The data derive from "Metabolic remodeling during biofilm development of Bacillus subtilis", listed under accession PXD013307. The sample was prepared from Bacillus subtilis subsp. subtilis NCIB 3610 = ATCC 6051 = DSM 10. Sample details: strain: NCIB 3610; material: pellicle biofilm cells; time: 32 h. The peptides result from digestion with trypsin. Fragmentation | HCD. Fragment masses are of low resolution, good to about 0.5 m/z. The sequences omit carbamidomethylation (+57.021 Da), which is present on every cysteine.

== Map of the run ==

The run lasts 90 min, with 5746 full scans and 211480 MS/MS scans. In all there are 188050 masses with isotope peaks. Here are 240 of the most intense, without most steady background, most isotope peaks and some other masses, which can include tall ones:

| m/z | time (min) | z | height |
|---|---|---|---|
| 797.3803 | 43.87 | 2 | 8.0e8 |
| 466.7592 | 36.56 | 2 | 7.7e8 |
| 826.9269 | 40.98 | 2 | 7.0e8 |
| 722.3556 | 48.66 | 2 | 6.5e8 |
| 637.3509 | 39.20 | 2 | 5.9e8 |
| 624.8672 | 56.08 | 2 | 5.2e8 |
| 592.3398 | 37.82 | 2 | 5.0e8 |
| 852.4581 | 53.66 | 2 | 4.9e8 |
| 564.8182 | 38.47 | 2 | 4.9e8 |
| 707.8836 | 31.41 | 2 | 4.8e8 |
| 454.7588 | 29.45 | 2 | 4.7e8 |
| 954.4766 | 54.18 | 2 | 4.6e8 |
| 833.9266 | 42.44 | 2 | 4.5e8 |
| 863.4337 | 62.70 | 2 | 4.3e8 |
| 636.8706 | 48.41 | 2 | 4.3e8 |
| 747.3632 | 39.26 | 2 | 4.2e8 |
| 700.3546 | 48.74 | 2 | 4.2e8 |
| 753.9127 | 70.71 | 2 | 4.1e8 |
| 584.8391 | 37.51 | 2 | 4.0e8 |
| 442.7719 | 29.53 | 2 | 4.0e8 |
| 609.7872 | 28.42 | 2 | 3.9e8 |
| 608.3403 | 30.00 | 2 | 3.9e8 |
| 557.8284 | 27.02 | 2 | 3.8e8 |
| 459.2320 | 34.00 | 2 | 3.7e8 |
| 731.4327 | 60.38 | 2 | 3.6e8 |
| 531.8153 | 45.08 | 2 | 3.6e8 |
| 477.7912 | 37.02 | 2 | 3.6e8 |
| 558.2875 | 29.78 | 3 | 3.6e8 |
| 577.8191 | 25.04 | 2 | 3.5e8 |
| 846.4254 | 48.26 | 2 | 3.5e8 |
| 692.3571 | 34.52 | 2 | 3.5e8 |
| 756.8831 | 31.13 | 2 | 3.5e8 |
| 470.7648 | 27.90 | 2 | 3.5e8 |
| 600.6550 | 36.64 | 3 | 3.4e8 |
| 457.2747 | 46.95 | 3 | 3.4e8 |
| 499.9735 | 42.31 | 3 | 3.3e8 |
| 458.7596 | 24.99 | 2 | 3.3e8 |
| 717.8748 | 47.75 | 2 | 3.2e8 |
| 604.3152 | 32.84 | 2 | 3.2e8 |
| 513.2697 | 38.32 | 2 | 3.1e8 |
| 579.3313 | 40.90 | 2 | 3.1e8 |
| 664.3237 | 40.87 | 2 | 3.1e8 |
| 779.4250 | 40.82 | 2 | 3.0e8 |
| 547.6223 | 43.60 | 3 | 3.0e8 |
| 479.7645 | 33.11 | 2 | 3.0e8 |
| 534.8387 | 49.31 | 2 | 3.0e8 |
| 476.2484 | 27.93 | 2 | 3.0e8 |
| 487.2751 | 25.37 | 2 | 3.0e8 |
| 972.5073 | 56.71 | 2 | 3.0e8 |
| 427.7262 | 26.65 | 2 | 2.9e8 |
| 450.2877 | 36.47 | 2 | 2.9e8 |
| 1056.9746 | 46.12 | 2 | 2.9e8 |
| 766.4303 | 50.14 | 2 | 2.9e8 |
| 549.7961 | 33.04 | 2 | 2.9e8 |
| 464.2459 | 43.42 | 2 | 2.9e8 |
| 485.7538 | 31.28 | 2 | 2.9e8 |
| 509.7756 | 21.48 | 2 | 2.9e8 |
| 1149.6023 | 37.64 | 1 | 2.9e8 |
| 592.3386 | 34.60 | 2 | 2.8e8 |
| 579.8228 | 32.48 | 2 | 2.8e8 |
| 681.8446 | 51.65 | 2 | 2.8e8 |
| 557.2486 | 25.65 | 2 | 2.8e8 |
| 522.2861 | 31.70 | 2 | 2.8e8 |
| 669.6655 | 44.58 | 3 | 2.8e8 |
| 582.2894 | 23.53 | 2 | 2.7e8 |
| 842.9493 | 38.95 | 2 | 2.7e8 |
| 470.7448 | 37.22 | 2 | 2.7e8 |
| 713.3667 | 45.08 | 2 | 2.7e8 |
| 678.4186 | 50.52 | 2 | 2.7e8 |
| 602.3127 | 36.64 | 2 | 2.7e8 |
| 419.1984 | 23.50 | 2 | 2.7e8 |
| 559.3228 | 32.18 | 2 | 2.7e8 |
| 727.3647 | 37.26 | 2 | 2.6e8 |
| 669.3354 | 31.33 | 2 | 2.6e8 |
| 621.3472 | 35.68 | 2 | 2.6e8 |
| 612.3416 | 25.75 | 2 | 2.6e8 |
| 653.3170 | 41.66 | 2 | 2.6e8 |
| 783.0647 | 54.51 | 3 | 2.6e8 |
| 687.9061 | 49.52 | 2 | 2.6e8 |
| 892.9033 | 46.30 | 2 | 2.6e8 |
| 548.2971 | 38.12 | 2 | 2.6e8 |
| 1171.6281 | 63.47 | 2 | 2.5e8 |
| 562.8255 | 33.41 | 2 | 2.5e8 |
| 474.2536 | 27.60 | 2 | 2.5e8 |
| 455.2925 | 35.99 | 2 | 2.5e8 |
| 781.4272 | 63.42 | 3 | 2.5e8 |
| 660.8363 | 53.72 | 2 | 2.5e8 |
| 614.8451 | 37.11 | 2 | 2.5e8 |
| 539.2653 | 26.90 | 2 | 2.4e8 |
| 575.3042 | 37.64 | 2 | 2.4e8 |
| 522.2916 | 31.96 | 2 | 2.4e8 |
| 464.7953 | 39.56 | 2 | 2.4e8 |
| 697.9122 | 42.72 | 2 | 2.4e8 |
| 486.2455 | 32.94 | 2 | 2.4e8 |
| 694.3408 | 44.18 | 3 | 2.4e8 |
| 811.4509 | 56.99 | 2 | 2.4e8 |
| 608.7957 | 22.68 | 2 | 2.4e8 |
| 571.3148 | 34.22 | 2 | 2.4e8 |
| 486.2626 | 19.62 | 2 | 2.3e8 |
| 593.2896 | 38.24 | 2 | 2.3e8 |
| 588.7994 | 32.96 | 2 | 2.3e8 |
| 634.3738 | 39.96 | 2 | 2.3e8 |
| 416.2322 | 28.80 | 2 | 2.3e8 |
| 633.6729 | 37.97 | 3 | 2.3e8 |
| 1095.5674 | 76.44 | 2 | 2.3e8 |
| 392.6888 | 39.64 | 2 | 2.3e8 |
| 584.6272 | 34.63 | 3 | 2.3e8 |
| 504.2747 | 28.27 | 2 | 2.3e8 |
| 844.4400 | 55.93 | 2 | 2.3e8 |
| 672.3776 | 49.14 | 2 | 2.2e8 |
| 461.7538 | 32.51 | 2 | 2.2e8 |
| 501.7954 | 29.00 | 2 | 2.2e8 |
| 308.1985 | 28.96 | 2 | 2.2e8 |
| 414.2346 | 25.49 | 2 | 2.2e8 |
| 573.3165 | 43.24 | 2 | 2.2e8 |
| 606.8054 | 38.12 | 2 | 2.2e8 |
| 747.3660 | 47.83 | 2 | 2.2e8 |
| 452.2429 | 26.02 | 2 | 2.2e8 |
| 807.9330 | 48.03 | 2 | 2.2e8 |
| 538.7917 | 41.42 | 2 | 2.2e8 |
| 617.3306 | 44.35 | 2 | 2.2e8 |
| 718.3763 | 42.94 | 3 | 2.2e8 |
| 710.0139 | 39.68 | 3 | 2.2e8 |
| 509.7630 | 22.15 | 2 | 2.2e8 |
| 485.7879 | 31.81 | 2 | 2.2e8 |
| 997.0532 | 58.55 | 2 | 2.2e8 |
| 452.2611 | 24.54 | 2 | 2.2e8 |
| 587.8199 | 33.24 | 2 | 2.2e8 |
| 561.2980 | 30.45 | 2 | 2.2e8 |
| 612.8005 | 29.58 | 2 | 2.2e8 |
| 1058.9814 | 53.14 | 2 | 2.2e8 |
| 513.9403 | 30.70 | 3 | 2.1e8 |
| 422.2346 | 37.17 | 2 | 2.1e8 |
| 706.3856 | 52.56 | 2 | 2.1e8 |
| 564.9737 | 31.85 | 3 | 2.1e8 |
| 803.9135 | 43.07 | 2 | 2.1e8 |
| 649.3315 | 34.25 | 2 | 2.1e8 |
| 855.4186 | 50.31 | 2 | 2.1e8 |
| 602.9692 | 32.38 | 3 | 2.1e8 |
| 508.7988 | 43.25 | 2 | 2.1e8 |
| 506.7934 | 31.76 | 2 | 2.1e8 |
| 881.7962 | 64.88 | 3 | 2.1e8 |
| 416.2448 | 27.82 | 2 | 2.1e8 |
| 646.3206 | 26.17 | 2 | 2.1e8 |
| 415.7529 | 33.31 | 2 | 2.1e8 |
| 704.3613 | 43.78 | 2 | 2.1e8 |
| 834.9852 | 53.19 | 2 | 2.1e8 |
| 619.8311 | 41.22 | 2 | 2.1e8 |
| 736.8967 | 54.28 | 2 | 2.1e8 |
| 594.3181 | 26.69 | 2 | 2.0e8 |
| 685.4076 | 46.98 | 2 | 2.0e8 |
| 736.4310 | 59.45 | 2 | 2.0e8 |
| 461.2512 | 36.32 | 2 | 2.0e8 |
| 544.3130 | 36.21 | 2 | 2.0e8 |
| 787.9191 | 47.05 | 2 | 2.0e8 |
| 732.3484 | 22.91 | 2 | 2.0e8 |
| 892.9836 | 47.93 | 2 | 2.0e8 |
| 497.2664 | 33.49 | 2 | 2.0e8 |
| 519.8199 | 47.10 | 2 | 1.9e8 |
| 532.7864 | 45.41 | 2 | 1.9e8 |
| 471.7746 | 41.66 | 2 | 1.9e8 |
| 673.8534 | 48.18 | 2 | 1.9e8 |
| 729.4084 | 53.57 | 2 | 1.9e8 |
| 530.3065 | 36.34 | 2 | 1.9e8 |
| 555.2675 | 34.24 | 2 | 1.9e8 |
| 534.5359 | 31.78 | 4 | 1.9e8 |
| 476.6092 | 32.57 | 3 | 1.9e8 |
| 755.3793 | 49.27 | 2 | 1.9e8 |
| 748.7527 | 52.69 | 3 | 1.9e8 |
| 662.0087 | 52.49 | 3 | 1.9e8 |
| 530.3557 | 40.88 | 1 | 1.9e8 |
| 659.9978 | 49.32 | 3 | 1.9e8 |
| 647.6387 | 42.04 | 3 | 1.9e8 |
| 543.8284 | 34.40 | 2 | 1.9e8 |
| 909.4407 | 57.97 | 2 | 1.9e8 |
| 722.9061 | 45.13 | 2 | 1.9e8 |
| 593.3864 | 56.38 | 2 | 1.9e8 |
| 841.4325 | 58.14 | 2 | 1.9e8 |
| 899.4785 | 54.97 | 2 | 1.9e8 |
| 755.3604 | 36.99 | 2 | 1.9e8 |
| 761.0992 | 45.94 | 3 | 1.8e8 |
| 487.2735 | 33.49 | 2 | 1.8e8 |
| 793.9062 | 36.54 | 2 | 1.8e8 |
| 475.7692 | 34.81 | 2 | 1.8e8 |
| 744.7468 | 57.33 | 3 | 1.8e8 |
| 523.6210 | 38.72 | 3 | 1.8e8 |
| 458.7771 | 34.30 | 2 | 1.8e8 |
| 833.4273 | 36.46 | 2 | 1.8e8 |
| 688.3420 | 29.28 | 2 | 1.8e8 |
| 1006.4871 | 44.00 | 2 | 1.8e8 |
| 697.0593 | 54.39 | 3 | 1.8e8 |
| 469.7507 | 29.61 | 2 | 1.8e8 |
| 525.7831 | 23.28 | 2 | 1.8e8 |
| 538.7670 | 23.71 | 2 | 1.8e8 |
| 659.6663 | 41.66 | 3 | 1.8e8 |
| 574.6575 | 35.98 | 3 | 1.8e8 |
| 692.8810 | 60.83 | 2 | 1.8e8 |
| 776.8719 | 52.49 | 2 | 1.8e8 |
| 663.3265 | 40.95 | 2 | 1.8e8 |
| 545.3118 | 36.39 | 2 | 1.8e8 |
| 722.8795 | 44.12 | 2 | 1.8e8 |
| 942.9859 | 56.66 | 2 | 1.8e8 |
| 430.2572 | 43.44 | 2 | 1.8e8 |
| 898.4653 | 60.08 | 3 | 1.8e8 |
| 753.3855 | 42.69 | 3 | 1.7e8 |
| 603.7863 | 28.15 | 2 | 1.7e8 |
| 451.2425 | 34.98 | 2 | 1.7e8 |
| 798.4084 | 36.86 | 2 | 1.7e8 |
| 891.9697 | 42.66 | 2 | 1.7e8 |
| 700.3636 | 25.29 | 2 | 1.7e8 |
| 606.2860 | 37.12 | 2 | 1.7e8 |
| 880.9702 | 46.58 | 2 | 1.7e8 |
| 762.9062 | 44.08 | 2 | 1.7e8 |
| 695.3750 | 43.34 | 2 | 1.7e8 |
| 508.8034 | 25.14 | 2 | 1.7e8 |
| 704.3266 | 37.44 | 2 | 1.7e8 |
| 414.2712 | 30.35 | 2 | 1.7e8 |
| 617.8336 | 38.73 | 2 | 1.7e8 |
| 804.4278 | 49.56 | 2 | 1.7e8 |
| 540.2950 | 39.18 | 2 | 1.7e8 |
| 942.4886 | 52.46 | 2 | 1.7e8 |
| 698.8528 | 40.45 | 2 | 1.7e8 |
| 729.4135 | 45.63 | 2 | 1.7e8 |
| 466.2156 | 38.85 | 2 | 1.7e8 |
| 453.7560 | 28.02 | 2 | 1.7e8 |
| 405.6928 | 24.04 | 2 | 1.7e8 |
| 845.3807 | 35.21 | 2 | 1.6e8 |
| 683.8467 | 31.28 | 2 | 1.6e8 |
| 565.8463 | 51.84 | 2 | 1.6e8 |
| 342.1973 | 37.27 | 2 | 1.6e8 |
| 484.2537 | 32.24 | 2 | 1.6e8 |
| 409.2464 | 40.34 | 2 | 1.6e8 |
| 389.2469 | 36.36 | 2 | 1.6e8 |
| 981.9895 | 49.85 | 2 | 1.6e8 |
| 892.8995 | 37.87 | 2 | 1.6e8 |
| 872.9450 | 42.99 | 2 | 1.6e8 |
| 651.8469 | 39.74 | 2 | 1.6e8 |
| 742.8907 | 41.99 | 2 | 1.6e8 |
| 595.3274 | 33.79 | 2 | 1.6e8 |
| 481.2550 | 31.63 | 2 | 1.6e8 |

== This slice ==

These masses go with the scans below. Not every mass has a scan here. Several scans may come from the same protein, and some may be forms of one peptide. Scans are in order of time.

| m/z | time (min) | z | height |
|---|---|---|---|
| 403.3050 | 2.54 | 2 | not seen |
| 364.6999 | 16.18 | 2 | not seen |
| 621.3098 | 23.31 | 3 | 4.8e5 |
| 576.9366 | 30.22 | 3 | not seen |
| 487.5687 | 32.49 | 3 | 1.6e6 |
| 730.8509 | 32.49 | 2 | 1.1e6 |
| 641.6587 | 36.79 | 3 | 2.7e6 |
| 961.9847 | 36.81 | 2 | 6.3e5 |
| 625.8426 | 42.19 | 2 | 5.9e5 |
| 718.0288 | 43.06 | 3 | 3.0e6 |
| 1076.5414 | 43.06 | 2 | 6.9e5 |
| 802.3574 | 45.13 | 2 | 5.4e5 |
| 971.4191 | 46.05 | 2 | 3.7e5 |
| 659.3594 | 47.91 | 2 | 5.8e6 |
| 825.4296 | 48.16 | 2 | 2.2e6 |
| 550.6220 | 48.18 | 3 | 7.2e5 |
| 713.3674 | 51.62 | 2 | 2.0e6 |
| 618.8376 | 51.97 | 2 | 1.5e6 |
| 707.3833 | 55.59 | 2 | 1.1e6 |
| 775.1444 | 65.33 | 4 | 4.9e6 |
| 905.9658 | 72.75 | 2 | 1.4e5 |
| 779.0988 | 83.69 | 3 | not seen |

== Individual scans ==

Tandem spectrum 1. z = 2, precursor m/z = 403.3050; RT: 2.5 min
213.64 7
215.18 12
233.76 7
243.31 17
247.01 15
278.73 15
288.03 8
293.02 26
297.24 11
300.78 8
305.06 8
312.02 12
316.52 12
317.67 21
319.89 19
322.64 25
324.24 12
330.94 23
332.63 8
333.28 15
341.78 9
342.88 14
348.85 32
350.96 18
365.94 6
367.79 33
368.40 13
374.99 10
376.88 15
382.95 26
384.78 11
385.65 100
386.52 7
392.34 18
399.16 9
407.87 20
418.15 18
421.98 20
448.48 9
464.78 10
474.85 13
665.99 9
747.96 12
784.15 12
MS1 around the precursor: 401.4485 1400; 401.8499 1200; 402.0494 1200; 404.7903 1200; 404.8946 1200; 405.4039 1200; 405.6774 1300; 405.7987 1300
Candidate: no confident match

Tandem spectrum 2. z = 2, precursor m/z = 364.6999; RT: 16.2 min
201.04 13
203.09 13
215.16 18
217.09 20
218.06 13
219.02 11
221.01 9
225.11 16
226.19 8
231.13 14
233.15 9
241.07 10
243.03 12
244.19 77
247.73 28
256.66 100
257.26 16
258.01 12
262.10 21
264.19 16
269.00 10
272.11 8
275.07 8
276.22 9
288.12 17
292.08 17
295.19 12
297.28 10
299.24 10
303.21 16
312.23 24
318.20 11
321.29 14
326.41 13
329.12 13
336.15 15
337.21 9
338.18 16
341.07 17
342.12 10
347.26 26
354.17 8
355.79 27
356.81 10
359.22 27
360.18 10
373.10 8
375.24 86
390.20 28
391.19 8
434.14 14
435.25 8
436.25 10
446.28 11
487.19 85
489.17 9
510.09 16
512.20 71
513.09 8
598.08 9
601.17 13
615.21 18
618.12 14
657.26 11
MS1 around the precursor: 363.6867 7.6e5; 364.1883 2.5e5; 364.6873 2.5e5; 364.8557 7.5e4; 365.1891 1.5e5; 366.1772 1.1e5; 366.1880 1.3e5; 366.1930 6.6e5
Candidate: no confident match

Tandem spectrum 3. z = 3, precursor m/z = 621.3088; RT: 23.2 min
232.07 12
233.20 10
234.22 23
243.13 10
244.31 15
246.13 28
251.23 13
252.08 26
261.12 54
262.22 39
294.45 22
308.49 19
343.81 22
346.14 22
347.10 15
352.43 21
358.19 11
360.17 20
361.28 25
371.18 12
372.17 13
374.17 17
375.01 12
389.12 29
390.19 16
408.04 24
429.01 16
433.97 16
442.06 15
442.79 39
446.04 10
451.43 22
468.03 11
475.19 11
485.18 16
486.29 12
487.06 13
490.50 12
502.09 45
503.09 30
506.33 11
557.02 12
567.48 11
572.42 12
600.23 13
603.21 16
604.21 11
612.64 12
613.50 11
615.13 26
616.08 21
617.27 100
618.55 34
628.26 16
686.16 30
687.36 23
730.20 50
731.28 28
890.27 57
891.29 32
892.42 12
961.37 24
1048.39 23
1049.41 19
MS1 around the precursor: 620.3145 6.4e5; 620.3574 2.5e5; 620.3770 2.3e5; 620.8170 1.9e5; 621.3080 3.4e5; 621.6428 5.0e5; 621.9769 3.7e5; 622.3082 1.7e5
Candidate: NHHLLAQSACINEQAR
Conf.: 99%
Protein: Putative gamma-glutamylcyclotransferase YkqA (ykqA, P39759)
Annotation:
232.07 12 ?
233.20 10 ?
234.22 23 ?
243.13 10 ?
244.31 15 ?
246.13 28 y2
251.23 13 ?
252.08 26 ?
261.12 54 ?
262.22 39 ?
294.45 22 ?
308.49 19 ?
343.81 22 b6^2+
346.14 22 ?
347.10 15 ?
352.43 21 ?
358.19 11 ?
360.17 20 ?
361.28 25 ?
371.18 12 ?
372.17 13 ?
374.17 17 y3
375.01 12 ?
389.12 29 b3
390.19 16 ?
408.04 24 ?
429.01 16 ?
433.97 16 ?
442.06 15 ?
442.79 39 ?
446.04 10 ?
451.43 22 b8^2+
468.03 11 ?
475.19 11 ?
485.18 16 y4-H2O or b4-NH3
486.29 12 ?
487.06 13 ?
490.50 12 ?
502.09 45 b4
503.09 30 ?
506.33 11 ?
557.02 12 ?
567.48 11 ?
572.42 12 ?
600.23 13 ?
603.21 16 ?
604.21 11 ?
612.64 12 ?
613.50 11 ?
615.13 26 ?
616.08 21 ?
617.27 100 y5
618.55 34 ?
628.26 16 ?
686.16 30 b6
687.36 23 ?
730.20 50 y6
731.28 28 y6 isotope
890.27 57 y7
891.29 32 y7 isotope
892.42 12 ?
961.37 24 y8
1048.39 23 y9
1049.41 19 y9 isotope

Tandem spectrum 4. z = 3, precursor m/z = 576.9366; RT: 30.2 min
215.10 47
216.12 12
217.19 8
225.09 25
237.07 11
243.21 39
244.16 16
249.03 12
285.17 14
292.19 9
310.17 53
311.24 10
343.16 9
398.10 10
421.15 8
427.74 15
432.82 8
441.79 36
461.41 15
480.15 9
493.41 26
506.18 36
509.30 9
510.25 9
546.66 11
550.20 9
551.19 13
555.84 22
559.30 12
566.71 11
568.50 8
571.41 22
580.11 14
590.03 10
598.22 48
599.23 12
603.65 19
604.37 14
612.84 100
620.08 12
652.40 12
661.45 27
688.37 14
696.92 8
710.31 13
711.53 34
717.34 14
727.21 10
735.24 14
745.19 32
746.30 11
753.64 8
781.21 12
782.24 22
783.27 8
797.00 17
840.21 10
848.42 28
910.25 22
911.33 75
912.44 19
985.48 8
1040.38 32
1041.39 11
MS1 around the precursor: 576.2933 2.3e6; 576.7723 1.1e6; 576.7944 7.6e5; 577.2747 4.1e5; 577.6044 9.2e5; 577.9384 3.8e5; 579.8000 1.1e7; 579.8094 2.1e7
Candidate: none found

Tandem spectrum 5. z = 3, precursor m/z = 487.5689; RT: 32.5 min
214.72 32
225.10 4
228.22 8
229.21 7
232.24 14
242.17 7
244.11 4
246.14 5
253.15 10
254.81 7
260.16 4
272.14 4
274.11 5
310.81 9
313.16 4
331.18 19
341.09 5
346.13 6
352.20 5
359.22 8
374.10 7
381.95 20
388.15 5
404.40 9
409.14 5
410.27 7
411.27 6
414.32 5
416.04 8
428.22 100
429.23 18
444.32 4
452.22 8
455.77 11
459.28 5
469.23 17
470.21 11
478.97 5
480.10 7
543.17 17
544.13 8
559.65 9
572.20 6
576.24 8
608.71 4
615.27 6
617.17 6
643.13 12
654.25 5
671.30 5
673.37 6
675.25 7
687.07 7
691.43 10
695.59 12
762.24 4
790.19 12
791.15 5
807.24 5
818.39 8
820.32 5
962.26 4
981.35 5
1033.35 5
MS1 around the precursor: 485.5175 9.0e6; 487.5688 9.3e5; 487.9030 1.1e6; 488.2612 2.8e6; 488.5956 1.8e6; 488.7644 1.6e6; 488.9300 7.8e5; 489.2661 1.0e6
Candidate: AGVDHYFQDPVGR
Conf.: 99%
Protein: Putative gamma-glutamylcyclotransferase YkqA (ykqA, P39759)
Annotation:
214.72 32 y4^2+
225.10 4 ?
228.22 8 b3
229.21 7 ?
232.24 14 y2
242.17 7 ?
244.11 4 ?
246.14 5 ?
253.15 10 ?
254.81 7 ?
260.16 4 ?
272.14 4 ?
274.11 5 ?
310.81 9 ?
313.16 4 ?
331.18 19 y3
341.09 5 ?
346.13 6 ?
352.20 5 ?
359.22 8 ?
374.10 7 ?
381.95 20 ?
388.15 5 ?
404.40 9 ?
409.14 5 ?
410.27 7 ?
411.27 6 ?
414.32 5 ?
416.04 8 ?
428.22 100 y4
429.23 18 y4 isotope
444.32 4 ?
452.22 8 a5
455.77 11 ?
459.28 5 ?
469.23 17 ?
470.21 11 ?
478.97 5 ?
480.10 7 b5
543.17 17 y5
544.13 8 y5 isotope
559.65 9 y9^2+
572.20 6 ?
576.24 8 ?
608.71 4 ?
615.27 6 ?
617.17 6 ?
643.13 12 b6
654.25 5 ?
671.30 5 y6
673.37 6 ?
675.25 7 ?
687.07 7 ?
691.43 10 ?
695.59 12 y12^2+
762.24 4 ?
790.19 12 b7
791.15 5 b7 isotope
807.24 5 ?
818.39 8 y7
820.32 5 ?
962.26 4 ?
981.35 5 y8
1033.35 5 b9

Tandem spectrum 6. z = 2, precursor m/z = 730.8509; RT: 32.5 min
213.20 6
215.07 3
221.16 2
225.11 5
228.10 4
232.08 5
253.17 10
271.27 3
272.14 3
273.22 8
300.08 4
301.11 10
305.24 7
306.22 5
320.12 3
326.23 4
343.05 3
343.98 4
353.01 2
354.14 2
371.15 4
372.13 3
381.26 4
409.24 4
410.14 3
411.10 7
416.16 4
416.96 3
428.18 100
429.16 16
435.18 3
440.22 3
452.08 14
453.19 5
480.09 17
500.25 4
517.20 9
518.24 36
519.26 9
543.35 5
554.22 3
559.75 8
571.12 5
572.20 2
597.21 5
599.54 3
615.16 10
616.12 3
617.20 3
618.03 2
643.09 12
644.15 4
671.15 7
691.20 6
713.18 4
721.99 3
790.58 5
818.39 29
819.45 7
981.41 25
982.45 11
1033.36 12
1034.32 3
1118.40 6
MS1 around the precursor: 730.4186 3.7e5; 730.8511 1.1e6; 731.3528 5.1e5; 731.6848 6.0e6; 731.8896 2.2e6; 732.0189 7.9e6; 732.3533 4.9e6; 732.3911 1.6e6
Same neutral mass as scan 5, in a different charge state and at about the same time. The peaks in common include that scan's b9, y2, y4, y5, y6, y7, y8 and y9^2+.
Candidate: AGVDHYFQDPVGR
Conf.: 99%
Protein: Putative gamma-glutamylcyclotransferase YkqA (ykqA, P39759)
Annotation:
213.20 6 ?
215.07 3 y2-NH3
221.16 2 ?
225.11 5 ?
228.10 4 b3
232.08 5 y2
253.17 10 ?
271.27 3 ?
272.14 3 ?
273.22 8 ?
300.08 4 ?
301.11 10 ?
305.24 7 ?
306.22 5 ?
320.12 3 ?
326.23 4 ?
343.05 3 b4
343.98 4 ?
353.01 2 ?
354.14 2 ?
371.15 4 ?
372.13 3 ?
381.26 4 ?
409.24 4 ?
410.14 3 ?
411.10 7 y4-NH3
416.16 4 ?
416.96 3 ?
428.18 100 y4
429.16 16 y4 isotope
435.18 3 ?
440.22 3 ?
452.08 14 a5
453.19 5 ?
480.09 17 b5
500.25 4 ?
517.20 9 b9^2+
518.24 36 ?
519.26 9 ?
543.35 5 y5
554.22 3 ?
559.75 8 y9^2+
571.12 5 ?
572.20 2 ?
597.21 5 ?
599.54 3 ?
615.16 10 b11^2+ or a6
616.12 3 ?
617.20 3 ?
618.03 2 ?
643.09 12 b6
644.15 4 b6 isotope
671.15 7 y6
691.20 6 ?
713.18 4 ?
721.99 3 ?
790.58 5 ?
818.39 29 y7
819.45 7 y7 isotope
981.41 25 y8
982.45 11 y8 isotope
1033.36 12 b9
1034.32 3 b9 isotope
1118.40 6 y9

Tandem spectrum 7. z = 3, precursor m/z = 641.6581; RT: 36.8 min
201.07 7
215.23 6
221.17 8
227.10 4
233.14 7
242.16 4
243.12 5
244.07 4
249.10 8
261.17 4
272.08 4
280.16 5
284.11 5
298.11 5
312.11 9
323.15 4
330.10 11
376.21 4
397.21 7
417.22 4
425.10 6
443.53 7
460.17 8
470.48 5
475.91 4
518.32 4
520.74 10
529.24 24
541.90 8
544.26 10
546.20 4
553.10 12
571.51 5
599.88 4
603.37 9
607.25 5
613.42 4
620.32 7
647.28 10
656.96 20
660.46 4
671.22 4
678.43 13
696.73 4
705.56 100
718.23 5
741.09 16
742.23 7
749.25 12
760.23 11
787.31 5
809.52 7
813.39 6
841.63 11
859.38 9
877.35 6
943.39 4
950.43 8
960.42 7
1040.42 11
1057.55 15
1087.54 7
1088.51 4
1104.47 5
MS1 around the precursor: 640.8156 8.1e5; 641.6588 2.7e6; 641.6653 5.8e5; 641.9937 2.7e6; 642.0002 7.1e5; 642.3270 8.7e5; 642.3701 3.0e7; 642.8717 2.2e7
Candidate: EAEIAPPQHYQIEIER
Conf.: 99%
Protein: Putative gamma-glutamylcyclotransferase YkqA (ykqA, P39759)
Annotation:
201.07 7 b2
215.23 6 ?
221.17 8 ?
227.10 4 ?
233.14 7 ?
242.16 4 ?
243.12 5 ?
244.07 4 ?
249.10 8 ?
261.17 4 ?
272.08 4 ?
280.16 5 ?
284.11 5 ?
298.11 5 ?
312.11 9 b3-H2O
323.15 4 ?
330.10 11 b3
376.21 4 ?
397.21 7 ?
417.22 4 y3
425.10 6 ?
443.53 7 ?
460.17 8 ?
470.48 5 ?
475.91 4 ?
518.32 4 ?
520.74 10 ?
529.24 24 y4-NH3
541.90 8 ?
544.26 10 y8^2+
546.20 4 y4
553.10 12 ?
571.51 5 ?
599.88 4 ?
603.37 9 ?
607.25 5 ?
613.42 4 ?
620.32 7 ?
647.28 10 ?
656.96 20 y10^2+
660.46 4 ?
671.22 4 ?
678.43 13 ?
696.73 4 ?
705.56 100 y11^2+
718.23 5 ?
741.09 16 y12^2+
742.23 7 ?
749.25 12 ?
760.23 11 ?
787.31 5 y6
809.52 7 ?
813.39 6 ?
841.63 11 ?
859.38 9 ?
877.35 6 ?
943.39 4 ?
950.43 8 y7
960.42 7 ?
1040.42 11 ?
1057.55 15 ?
1087.54 7 y8
1088.51 4 y8 isotope
1104.47 5 ?

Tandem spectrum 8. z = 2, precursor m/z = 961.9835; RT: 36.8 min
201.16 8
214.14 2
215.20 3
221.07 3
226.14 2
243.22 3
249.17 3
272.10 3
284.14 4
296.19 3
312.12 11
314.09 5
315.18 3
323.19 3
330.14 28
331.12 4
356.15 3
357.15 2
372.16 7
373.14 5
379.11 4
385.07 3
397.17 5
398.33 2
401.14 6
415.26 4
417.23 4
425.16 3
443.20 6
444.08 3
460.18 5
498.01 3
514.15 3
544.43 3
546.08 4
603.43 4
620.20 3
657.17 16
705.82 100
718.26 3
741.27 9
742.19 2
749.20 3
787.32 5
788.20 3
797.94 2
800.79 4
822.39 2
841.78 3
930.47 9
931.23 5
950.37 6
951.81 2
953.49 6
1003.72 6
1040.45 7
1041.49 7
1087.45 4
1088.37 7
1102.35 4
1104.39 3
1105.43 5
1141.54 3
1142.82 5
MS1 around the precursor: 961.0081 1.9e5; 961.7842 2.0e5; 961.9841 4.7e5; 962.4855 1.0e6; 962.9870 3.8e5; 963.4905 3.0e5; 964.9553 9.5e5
The same neutral mass as scan 7, in a different charge state and at about the same time. Recurring here: scan 7's b3, y3, y6, y7, y8, y10^2+, y11^2+ and y12^2+.
Candidate: EAEIAPPQHYQIEIER
Conf.: 99%
Protein: Putative gamma-glutamylcyclotransferase YkqA (ykqA, P39759)
Annotation:
201.16 8 b2
214.14 2 ?
215.20 3 ?
221.07 3 ?
226.14 2 ?
243.22 3 ?
249.17 3 ?
272.10 3 ?
284.14 4 ?
296.19 3 ?
312.12 11 b3-H2O
314.09 5 ?
315.18 3 ?
323.19 3 ?
330.14 28 b3
331.12 4 ?
356.15 3 ?
357.15 2 ?
372.16 7 ?
373.14 5 ?
379.11 4 ?
385.07 3 ?
397.17 5 ?
398.33 2 ?
401.14 6 ?
415.26 4 a4
417.23 4 y3
425.16 3 b4-H2O
443.20 6 b4
444.08 3 ?
460.18 5 ?
498.01 3 ?
514.15 3 b5
544.43 3 ?
546.08 4 ?
603.43 4 ?
620.20 3 ?
657.17 16 y10^2+
705.82 100 y11^2+
718.26 3 ?
741.27 9 y12^2+
742.19 2 ?
749.20 3 ?
787.32 5 y6
788.20 3 y6 isotope
797.94 2 ?
800.79 4 ?
822.39 2 ?
841.78 3 ?
930.47 9 ?
931.23 5 ?
950.37 6 y7
951.81 2 ?
953.49 6 ?
1003.72 6 ?
1040.45 7 ?
1041.49 7 ?
1087.45 4 y8
1088.37 7 ?
1102.35 4 ?
1104.39 3 ?
1105.43 5 ?
1141.54 3 ?
1142.82 5 ?

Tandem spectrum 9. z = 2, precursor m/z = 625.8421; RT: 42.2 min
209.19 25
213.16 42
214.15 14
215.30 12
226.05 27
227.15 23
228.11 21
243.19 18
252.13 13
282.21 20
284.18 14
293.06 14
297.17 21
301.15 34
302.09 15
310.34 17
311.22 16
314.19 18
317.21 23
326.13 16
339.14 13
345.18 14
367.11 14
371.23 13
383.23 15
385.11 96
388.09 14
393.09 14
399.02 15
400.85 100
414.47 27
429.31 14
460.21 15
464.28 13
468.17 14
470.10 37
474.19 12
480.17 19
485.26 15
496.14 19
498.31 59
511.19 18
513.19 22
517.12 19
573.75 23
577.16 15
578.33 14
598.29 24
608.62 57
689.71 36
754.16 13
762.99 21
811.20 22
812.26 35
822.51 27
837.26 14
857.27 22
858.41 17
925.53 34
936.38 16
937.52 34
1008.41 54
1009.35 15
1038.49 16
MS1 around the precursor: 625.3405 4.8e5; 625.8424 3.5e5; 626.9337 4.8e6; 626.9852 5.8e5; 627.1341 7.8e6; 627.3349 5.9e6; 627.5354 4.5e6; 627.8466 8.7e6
Candidate: NKADMLLAFAR picked at isotope +1
Conf.: 35%
Annotation:
209.19 25 ?
213.16 42 ?
214.15 14 ?
215.30 12 ?
226.05 27 b2-NH3
227.15 23 ?
228.11 21 ?
243.19 18 b2
252.13 13 ?
282.21 20 ?
284.18 14 ?
293.06 14 ?
297.17 21 b3-NH3
301.15 34 ?
302.09 15 ?
310.34 17 ?
311.22 16 ?
314.19 18 b3
317.21 23 ?
326.13 16 ?
339.14 13 ?
345.18 14 ?
367.11 14 ?
371.23 13 ?
383.23 15 ?
385.11 96 ?
388.09 14 ?
393.09 14 y3
399.02 15 ?
400.85 100 ?
414.47 27 ?
429.31 14 b4
460.21 15 ?
464.28 13 y4
468.17 14 ?
470.10 37 ?
474.19 12 ?
480.17 19 ?
485.26 15 ?
496.14 19 ?
498.31 59 ?
511.19 18 ?
513.19 22 ?
517.12 19 ?
573.75 23 ?
577.16 15 y5
578.33 14 ?
598.29 24 ?
608.62 57 ?
689.71 36 ?
754.16 13 ?
762.99 21 ?
811.20 22 ?
812.26 35 ?
822.51 27 ?
837.26 14 ?
857.27 22 b8
858.41 17 ?
925.53 34 ?
936.38 16 y8
937.52 34 ?
1008.41 54 ?
1009.35 15 ?
1038.49 16 ?

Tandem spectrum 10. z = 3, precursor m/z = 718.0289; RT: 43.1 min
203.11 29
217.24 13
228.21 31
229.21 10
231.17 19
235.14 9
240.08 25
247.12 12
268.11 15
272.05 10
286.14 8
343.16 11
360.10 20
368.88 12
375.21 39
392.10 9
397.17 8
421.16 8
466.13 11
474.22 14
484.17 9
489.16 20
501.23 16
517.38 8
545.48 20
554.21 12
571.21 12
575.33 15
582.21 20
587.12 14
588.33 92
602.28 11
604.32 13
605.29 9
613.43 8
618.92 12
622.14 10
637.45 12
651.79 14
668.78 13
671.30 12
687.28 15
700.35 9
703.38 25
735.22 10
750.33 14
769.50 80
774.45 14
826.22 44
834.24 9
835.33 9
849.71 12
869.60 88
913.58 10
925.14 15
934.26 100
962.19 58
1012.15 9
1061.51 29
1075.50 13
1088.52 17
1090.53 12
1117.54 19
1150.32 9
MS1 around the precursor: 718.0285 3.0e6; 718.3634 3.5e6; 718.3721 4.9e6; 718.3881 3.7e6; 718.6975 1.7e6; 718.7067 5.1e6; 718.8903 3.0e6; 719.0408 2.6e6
Candidate: EGVESLTYRPAFVDVEAGGR
Conf.: 99%
Protein: Putative gamma-glutamylcyclotransferase YkqA (ykqA, P39759)
Annotation:
203.11 29 ?
217.24 13 ?
228.21 31 ?
229.21 10 ?
231.17 19 ?
235.14 9 ?
240.08 25 ?
247.12 12 ?
268.11 15 b3-H2O
272.05 10 ?
286.14 8 b3
343.16 11 ?
360.10 20 y4
368.88 12 ?
375.21 39 ?
392.10 9 ?
397.17 8 b4-H2O
421.16 8 ?
466.13 11 ?
474.22 14 ?
484.17 9 b5-H2O
489.16 20 y5
501.23 16 ?
517.38 8 ?
545.48 20 ?
554.21 12 ?
571.21 12 ?
575.33 15 ?
582.21 20 ?
587.12 14 ?
588.33 92 y6
602.28 11 b11^2+
604.32 13 ?
605.29 9 ?
613.43 8 ?
618.92 12 ?
622.14 10 ?
637.45 12 y12^2+
651.79 14 ?
668.78 13 ?
671.30 12 ?
687.28 15 ?
700.35 9 ?
703.38 25 y7
735.22 10 ?
750.33 14 ?
769.50 80 y14^2+
774.45 14 ?
826.22 44 y15^2+
834.24 9 ?
835.33 9 ?
849.71 12 ?
869.60 88 y16^2+
913.58 10 ?
925.14 15 ?
934.26 100 y17^2+
962.19 58 ?
1012.15 9 y19^2+
1061.51 29 ?
1075.50 13 ?
1088.52 17 ?
1090.53 12 ?
1117.54 19 y11
1150.32 9 ?

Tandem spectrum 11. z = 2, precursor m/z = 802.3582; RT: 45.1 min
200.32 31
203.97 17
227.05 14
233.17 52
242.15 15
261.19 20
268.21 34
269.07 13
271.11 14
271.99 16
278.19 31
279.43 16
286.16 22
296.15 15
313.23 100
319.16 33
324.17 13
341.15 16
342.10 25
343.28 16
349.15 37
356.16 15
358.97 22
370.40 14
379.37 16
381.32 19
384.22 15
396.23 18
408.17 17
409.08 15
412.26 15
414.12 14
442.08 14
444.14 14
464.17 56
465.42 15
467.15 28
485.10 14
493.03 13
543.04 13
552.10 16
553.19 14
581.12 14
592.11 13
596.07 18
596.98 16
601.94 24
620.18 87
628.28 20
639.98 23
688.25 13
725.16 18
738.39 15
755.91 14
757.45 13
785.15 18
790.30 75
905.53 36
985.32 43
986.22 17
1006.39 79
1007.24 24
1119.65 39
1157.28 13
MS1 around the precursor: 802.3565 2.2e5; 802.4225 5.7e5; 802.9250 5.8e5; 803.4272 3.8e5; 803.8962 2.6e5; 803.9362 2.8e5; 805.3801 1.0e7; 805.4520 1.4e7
Candidate: FIWGDPYEYNDGK
Conf.: 90%
Protein: Intracellular maltogenic amylase (bbmA, Q9R9H8)
Annotation:
200.32 31 ?
203.97 17 y2
227.05 14 ?
233.17 52 a2
242.15 15 ?
261.19 20 b2
268.21 34 ?
269.07 13 ?
271.11 14 ?
271.99 16 ?
278.19 31 ?
279.43 16 ?
286.16 22 ?
296.15 15 ?
313.23 100 ?
319.16 33 y3
324.17 13 ?
341.15 16 ?
342.10 25 ?
343.28 16 ?
349.15 37 ?
356.16 15 ?
358.97 22 ?
370.40 14 ?
379.37 16 ?
381.32 19 ?
384.22 15 ?
396.23 18 ?
408.17 17 ?
409.08 15 ?
412.26 15 ?
414.12 14 ?
442.08 14 ?
444.14 14 ?
464.17 56 ?
465.42 15 ?
467.15 28 ?
485.10 14 ?
493.03 13 ?
543.04 13 ?
552.10 16 ?
553.19 14 ?
581.12 14 ?
592.11 13 ?
596.07 18 y5
596.98 16 ?
601.94 24 ?
620.18 87 ?
628.28 20 ?
639.98 23 ?
688.25 13 ?
725.16 18 y6
738.39 15 ?
755.91 14 ?
757.45 13 ?
785.15 18 ?
790.30 75 ?
905.53 36 ?
985.32 43 y8
986.22 17 y8 isotope
1006.39 79 ?
1007.24 24 ?
1119.65 39 ?
1157.28 13 y10

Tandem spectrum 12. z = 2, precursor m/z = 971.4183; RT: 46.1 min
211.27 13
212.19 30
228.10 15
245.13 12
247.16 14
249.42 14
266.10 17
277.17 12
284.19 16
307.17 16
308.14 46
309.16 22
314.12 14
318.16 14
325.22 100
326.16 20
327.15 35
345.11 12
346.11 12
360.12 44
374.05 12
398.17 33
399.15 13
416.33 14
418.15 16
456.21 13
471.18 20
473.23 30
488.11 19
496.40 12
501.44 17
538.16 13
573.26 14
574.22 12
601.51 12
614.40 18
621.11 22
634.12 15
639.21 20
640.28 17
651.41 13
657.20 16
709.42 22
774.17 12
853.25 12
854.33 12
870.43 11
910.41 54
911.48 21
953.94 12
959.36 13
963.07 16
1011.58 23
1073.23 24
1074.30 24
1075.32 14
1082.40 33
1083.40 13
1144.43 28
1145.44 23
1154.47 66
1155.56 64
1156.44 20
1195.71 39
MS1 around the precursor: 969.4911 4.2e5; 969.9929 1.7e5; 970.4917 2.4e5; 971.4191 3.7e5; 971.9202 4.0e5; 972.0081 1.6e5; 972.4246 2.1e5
Candidate: NPIYYFAYGSCMDNAR
Conf.: 99%
Protein: Putative gamma-glutamylcyclotransferase YkqA (ykqA, P39759)
Annotation:
211.27 13 ?
212.19 30 b2
228.10 15 y2-H2O
245.13 12 ?
247.16 14 ?
249.42 14 ?
266.10 17 ?
277.17 12 ?
284.19 16 ?
307.17 16 b3-H2O
308.14 46 b3-NH3
309.16 22 ?
314.12 14 ?
318.16 14 ?
325.22 100 b3
326.16 20 ?
327.15 35 ?
345.11 12 ?
346.11 12 ?
360.12 44 y3
374.05 12 ?
398.17 33 ?
399.15 13 ?
416.33 14 ?
418.15 16 ?
456.21 13 ?
471.18 20 b4-NH3
473.23 30 ?
488.11 19 b4
496.40 12 ?
501.44 17 ?
538.16 13 ?
573.26 14 ?
574.22 12 ?
601.51 12 ?
614.40 18 ?
621.11 22 ?
634.12 15 ?
639.21 20 ?
640.28 17 ?
651.41 13 b5
657.20 16 ?
709.42 22 ?
774.17 12 ?
853.25 12 y7
854.33 12 ?
870.43 11 ?
910.41 54 y8
911.48 21 y8 isotope
953.94 12 ?
959.36 13 ?
963.07 16 ?
1011.58 23 ?
1073.23 24 y9
1074.30 24 ?
1075.32 14 ?
1082.40 33 ?
1083.40 13 ?
1144.43 28 y10
1145.44 23 y10 isotope
1154.47 66 ?
1155.56 64 ?
1156.44 20 ?
1195.71 39 ?

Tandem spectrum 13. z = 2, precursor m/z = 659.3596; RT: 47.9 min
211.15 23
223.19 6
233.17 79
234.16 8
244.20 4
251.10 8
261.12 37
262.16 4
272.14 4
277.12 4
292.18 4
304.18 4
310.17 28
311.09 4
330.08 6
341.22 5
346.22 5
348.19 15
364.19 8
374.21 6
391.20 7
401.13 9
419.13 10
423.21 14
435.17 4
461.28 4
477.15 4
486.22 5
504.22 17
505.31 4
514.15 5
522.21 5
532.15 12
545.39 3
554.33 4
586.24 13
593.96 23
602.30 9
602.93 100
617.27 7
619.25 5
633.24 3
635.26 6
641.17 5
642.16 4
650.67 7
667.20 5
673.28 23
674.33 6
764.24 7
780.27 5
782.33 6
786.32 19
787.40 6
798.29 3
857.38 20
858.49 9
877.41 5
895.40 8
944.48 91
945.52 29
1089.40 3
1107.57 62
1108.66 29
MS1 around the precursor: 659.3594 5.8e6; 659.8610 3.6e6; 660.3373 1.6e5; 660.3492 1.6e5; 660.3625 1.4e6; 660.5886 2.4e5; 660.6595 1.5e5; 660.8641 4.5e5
Candidate: IPYSALSYLYK
Conf.: 99%
Protein: Putative gamma-glutamylcyclotransferase YkqA (ykqA, P39759)
Annotation:
211.15 23 b2
223.19 6 ?
233.17 79 ?
234.16 8 ?
244.20 4 ?
251.10 8 ?
261.12 37 ?
262.16 4 ?
272.14 4 ?
277.12 4 ?
292.18 4 y2-H2O
304.18 4 ?
310.17 28 y2
311.09 4 ?
330.08 6 ?
341.22 5 ?
346.22 5 a3
348.19 15 ?
364.19 8 ?
374.21 6 b3
391.20 7 ?
401.13 9 ?
419.13 10 ?
423.21 14 y3
435.17 4 ?
461.28 4 b4
477.15 4 ?
486.22 5 ?
504.22 17 a5
505.31 4 ?
514.15 5 b5-H2O
522.21 5 ?
532.15 12 b5
545.39 3 ?
554.33 4 y9^2+
586.24 13 y4
593.96 23 y10-H2O^2+
602.30 9 ?
602.93 100 y10^2+
617.27 7 a6
619.25 5 ?
633.24 3 ?
635.26 6 ?
641.17 5 ?
642.16 4 ?
650.67 7 ?
667.20 5 ?
673.28 23 y5
674.33 6 y5 isotope
764.24 7 ?
780.27 5 ?
782.33 6 ?
786.32 19 y6
787.40 6 y6 isotope
798.29 3 ?
857.38 20 y7
858.49 9 y7 isotope
877.41 5 b8-H2O
895.40 8 b8
944.48 91 y8
945.52 29 y8 isotope
1089.40 3 ?
1107.57 62 y9
1108.66 29 y9 isotope

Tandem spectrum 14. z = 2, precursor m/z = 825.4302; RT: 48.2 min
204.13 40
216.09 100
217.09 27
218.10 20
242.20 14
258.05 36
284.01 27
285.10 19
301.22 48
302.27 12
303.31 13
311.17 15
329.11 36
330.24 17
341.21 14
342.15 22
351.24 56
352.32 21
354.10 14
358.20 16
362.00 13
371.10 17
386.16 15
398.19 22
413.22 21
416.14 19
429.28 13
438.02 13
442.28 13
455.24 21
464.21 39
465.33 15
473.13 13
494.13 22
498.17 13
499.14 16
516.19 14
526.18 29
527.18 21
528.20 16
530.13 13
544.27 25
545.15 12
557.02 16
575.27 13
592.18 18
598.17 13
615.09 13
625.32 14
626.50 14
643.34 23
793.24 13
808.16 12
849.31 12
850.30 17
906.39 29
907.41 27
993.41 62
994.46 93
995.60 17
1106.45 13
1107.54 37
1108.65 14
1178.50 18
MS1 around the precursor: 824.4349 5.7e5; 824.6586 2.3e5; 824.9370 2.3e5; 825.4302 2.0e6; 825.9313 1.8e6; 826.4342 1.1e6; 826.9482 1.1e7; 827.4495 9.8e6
Candidate: SAGLSGAISGGAEQLFGK
Conf.: 99%
Protein: Probable protein-export membrane protein SecG (secG, O32233)
Annotation:
204.13 40 y2
216.09 100 b3
217.09 27 ?
218.10 20 ?
242.20 14 ?
258.05 36 ?
284.01 27 ?
285.10 19 ?
301.22 48 a4
302.27 12 ?
303.31 13 ?
311.17 15 b4-H2O
329.11 36 b4
330.24 17 ?
341.21 14 ?
342.15 22 ?
351.24 56 y3
352.32 21 ?
354.10 14 ?
358.20 16 ?
362.00 13 ?
371.10 17 ?
386.16 15 ?
398.19 22 b5-H2O
413.22 21 ?
416.14 19 b5
429.28 13 ?
438.02 13 ?
442.28 13 ?
455.24 21 b6-H2O
464.21 39 y4
465.33 15 y4 isotope
473.13 13 b6
494.13 22 ?
498.17 13 ?
499.14 16 ?
516.19 14 a7
526.18 29 b7-H2O
527.18 21 ?
528.20 16 ?
530.13 13 ?
544.27 25 b7
545.15 12 ?
557.02 16 ?
575.27 13 y5-NH3
592.18 18 y5
598.17 13 ?
615.09 13 ?
625.32 14 ?
626.50 14 ?
643.34 23 ?
793.24 13 ?
808.16 12 ?
849.31 12 y8
850.30 17 ?
906.39 29 y9
907.41 27 ?
993.41 62 y10
994.46 93 ?
995.60 17 ?
1106.45 13 y11
1107.54 37 ?
1108.65 14 ?
1178.50 18 ?

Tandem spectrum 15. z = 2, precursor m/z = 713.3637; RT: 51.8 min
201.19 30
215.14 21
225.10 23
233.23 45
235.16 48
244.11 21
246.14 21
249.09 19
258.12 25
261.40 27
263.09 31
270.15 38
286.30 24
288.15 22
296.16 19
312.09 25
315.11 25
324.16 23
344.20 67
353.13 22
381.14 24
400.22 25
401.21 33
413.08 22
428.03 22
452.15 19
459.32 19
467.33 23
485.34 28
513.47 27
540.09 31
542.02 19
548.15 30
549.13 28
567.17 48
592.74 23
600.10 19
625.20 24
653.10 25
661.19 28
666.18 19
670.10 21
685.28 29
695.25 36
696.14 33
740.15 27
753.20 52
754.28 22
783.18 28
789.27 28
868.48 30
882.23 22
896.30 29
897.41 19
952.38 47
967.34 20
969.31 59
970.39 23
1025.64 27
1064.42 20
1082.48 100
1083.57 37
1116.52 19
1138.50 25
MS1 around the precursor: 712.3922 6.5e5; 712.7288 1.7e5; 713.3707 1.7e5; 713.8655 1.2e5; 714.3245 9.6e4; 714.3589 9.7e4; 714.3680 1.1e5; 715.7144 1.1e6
Candidate: STVWYQIFPER
Conf.: 90%
Protein: Intracellular maltogenic amylase (bbmA, Q9R9H8)
Annotation:
201.19 30 ?
215.14 21 ?
225.10 23 ?
233.23 45 ?
235.16 48 ?
244.11 21 ?
246.14 21 ?
249.09 19 ?
258.12 25 ?
261.40 27 ?
263.09 31 ?
270.15 38 ?
286.30 24 ?
288.15 22 b3
296.16 19 ?
312.09 25 ?
315.11 25 ?
324.16 23 ?
344.20 67 ?
353.13 22 ?
381.14 24 ?
400.22 25 ?
401.21 33 y3
413.08 22 ?
428.03 22 ?
452.15 19 ?
459.32 19 ?
467.33 23 ?
485.34 28 ?
513.47 27 ?
540.09 31 ?
542.02 19 ?
548.15 30 y4
549.13 28 ?
567.17 48 ?
592.74 23 ?
600.10 19 ?
625.20 24 ?
653.10 25 ?
661.19 28 y5
666.18 19 ?
670.10 21 ?
685.28 29 ?
695.25 36 ?
696.14 33 ?
740.15 27 ?
753.20 52 ?
754.28 22 ?
783.18 28 ?
789.27 28 y6
868.48 30 ?
882.23 22 ?
896.30 29 ?
897.41 19 ?
952.38 47 y7
967.34 20 ?
969.31 59 ?
970.39 23 ?
1025.64 27 ?
1064.42 20 ?
1082.48 100 ?
1083.57 37 ?
1116.52 19 ?
1138.50 25 y8

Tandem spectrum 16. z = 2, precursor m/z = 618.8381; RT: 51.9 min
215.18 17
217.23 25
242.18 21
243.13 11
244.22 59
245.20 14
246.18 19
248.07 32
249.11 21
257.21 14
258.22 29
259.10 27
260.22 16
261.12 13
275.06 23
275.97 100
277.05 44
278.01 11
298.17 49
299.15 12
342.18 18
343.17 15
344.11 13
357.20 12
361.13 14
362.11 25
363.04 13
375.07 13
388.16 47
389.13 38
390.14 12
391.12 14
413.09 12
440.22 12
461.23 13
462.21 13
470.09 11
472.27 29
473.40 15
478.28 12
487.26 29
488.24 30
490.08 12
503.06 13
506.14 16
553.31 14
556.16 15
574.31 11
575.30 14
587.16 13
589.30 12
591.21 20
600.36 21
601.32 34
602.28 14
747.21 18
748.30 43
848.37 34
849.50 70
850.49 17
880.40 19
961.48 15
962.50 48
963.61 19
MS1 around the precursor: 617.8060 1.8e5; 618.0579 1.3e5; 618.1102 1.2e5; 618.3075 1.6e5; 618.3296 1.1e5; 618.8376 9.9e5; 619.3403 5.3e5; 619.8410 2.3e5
Candidate: DCLTFLVLQK
Conf.: 99%
Protein: Putative gamma-glutamylcyclotransferase YkqA (ykqA, P39759)
Annotation:
215.18 17 ?
217.23 25 ?
242.18 21 ?
243.13 11 ?
244.22 59 ?
245.20 14 ?
246.18 19 ?
248.07 32 a2
249.11 21 ?
257.21 14 ?
258.22 29 ?
259.10 27 ?
260.22 16 ?
261.12 13 ?
275.06 23 y2
275.97 100 b2
277.05 44 ?
278.01 11 ?
298.17 49 ?
299.15 12 ?
342.18 18 ?
343.17 15 ?
344.11 13 ?
357.20 12 ?
361.13 14 a3
362.11 25 ?
363.04 13 ?
375.07 13 ?
388.16 47 y3
389.13 38 ?
390.14 12 ?
391.12 14 ?
413.09 12 ?
440.22 12 ?
461.23 13 ?
462.21 13 ?
470.09 11 ?
472.27 29 ?
473.40 15 ?
478.28 12 ?
487.26 29 y4
488.24 30 ?
490.08 12 b4
503.06 13 ?
506.14 16 ?
553.31 14 ?
556.16 15 ?
574.31 11 ?
575.30 14 ?
587.16 13 ?
589.30 12 ?
591.21 20 ?
600.36 21 y5
601.32 34 ?
602.28 14 ?
747.21 18 ?
748.30 43 ?
848.37 34 y7
849.50 70 b7
850.49 17 b7 isotope
880.40 19 ?
961.48 15 y8
962.50 48 b8
963.61 19 b8 isotope

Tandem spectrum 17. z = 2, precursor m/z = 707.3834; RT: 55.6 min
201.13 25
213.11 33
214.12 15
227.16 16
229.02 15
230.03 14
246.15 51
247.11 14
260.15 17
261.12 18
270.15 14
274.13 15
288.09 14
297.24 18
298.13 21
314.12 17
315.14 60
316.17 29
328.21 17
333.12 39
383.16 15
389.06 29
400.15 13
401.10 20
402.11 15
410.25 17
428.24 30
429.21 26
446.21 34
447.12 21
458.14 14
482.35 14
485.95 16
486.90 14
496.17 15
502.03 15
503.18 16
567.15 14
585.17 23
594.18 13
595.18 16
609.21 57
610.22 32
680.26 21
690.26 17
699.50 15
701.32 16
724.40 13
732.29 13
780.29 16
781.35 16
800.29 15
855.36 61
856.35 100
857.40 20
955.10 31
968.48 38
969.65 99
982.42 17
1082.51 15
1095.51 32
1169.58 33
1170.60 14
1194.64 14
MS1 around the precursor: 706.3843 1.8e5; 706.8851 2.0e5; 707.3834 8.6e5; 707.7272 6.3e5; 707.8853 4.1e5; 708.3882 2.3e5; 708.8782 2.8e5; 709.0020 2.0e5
Candidate: MNSLLFVYGTLR
Conf.: 99%
Protein: Putative gamma-glutamylcyclotransferase YkqA (ykqA, P39759)
Annotation:
201.13 25 ?
213.11 33 ?
214.12 15 ?
227.16 16 ?
229.02 15 b2-NH3
230.03 14 ?
246.15 51 b2
247.11 14 ?
260.15 17 ?
261.12 18 ?
270.15 14 y2-H2O
274.13 15 ?
288.09 14 y2
297.24 18 ?
298.13 21 ?
314.12 17 ?
315.14 60 b3-H2O
316.17 29 ?
328.21 17 ?
333.12 39 b3
383.16 15 ?
389.06 29 y3
400.15 13 ?
401.10 20 ?
402.11 15 ?
410.25 17 ?
428.24 30 y7^2+ or b4-H2O
429.21 26 ?
446.21 34 y4 or b4
447.12 21 ?
458.14 14 ?
482.35 14 ?
485.95 16 ?
486.90 14 ?
496.17 15 ?
502.03 15 ?
503.18 16 ?
567.15 14 ?
585.17 23 ?
594.18 13 ?
595.18 16 ?
609.21 57 y5
610.22 32 ?
680.26 21 ?
690.26 17 ?
699.50 15 ?
701.32 16 ?
724.40 13 ?
732.29 13 ?
780.29 16 ?
781.35 16 ?
800.29 15 ?
855.36 61 y7
856.35 100 ?
857.40 20 ?
955.10 31 ?
968.48 38 y8
969.65 99 ?
982.42 17 ?
1082.51 15 ?
1095.51 32 ?
1169.58 33 ?
1170.60 14 ?
1194.64 14 ?

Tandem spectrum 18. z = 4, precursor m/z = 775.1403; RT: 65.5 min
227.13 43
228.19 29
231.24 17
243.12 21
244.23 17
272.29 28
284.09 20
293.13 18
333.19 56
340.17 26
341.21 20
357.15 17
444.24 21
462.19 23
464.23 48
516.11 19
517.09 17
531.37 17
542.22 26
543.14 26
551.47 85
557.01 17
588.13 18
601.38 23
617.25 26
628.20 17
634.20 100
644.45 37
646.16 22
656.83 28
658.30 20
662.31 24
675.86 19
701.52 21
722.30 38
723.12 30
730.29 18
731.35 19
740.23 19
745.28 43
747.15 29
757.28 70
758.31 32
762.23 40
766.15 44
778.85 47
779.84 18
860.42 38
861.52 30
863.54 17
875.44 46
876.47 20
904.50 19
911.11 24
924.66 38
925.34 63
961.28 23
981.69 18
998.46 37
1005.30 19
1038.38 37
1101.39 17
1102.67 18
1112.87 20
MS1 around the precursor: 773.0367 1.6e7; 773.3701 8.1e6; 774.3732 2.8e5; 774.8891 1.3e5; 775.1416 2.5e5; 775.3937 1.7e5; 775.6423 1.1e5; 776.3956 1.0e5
Candidate: unassigned

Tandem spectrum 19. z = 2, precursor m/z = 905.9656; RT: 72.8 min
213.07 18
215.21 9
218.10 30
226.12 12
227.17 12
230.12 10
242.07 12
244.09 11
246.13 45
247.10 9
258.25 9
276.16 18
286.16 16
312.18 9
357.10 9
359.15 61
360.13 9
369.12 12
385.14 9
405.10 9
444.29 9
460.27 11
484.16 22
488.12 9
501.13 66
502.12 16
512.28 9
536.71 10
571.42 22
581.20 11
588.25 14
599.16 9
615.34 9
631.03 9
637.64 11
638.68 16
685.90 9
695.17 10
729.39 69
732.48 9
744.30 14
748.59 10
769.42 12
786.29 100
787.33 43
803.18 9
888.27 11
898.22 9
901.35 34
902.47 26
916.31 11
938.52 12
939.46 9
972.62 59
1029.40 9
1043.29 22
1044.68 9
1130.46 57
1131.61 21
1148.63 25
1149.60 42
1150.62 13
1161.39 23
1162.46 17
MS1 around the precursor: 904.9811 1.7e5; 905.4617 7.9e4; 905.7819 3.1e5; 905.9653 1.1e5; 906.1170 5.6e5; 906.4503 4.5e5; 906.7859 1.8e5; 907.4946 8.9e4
Candidate: unidentified

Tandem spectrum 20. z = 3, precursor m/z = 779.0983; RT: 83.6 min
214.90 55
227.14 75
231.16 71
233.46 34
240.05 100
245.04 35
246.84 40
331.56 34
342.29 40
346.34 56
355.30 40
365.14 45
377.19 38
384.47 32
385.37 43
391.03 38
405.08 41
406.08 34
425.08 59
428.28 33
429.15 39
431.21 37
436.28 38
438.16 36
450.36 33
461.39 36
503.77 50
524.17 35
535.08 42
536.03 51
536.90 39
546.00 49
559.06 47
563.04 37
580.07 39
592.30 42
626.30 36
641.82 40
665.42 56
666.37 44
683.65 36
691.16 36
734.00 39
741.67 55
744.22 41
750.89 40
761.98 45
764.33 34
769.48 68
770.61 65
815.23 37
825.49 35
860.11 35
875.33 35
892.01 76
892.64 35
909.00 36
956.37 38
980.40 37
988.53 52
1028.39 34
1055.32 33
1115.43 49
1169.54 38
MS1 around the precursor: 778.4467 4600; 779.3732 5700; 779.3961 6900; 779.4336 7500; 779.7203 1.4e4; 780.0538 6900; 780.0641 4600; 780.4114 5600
Candidate: no confident match

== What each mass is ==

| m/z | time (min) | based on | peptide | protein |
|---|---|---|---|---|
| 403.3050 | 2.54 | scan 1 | no label | - |
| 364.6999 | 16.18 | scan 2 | no label | - |
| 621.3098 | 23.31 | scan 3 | NHHLLAQSACINEQAR | ykqA |
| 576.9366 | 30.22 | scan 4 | no label | - |
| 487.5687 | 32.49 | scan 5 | AGVDHYFQDPVGR | ykqA |
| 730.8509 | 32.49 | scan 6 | AGVDHYFQDPVGR | ykqA |
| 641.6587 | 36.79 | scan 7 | EAEIAPPQHYQIEIER | ykqA |
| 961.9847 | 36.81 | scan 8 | EAEIAPPQHYQIEIER | ykqA |
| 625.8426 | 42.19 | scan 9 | NKADMLLAFAR picked at isotope +1 (only a guess) | - |
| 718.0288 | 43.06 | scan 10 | EGVESLTYRPAFVDVEAGGR | ykqA |
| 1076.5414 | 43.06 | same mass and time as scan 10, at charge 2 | EGVESLTYRPAFVDVEAGGR | ykqA |
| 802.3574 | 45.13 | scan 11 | FIWGDPYEYNDGK | bbmA |
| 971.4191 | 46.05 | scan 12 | NPIYYFAYGSCMDNAR | ykqA |
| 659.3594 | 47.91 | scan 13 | IPYSALSYLYK | ykqA |
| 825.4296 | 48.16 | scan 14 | SAGLSGAISGGAEQLFGK | secG |
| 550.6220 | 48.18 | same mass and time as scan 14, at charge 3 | SAGLSGAISGGAEQLFGK | secG |
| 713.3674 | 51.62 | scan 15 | STVWYQIFPER | bbmA |
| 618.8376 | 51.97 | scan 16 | DCLTFLVLQK | ykqA |
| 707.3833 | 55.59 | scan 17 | MNSLLFVYGTLR | ykqA |
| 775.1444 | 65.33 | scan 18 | no label | - |
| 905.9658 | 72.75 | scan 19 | no label | - |
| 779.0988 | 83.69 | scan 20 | no label | - |

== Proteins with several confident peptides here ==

- Scans 3, 5, 6, 7, 8, 10, 12, 13, 16 and 17: 8 peptides of Putative gamma-glutamylcyclotransferase YkqA (ykqA, P39759). These scans cover residues 1-12, 17-32, 126-141, 145-157, 193-203, 205-224 and 228-253 of its 277 residues.
- Scans 11 and 15: 2 peptides of Intracellular maltogenic amylase (bbmA, Q9R9H8). These scans cover residues 39-51 and 136-146 of its 588 residues.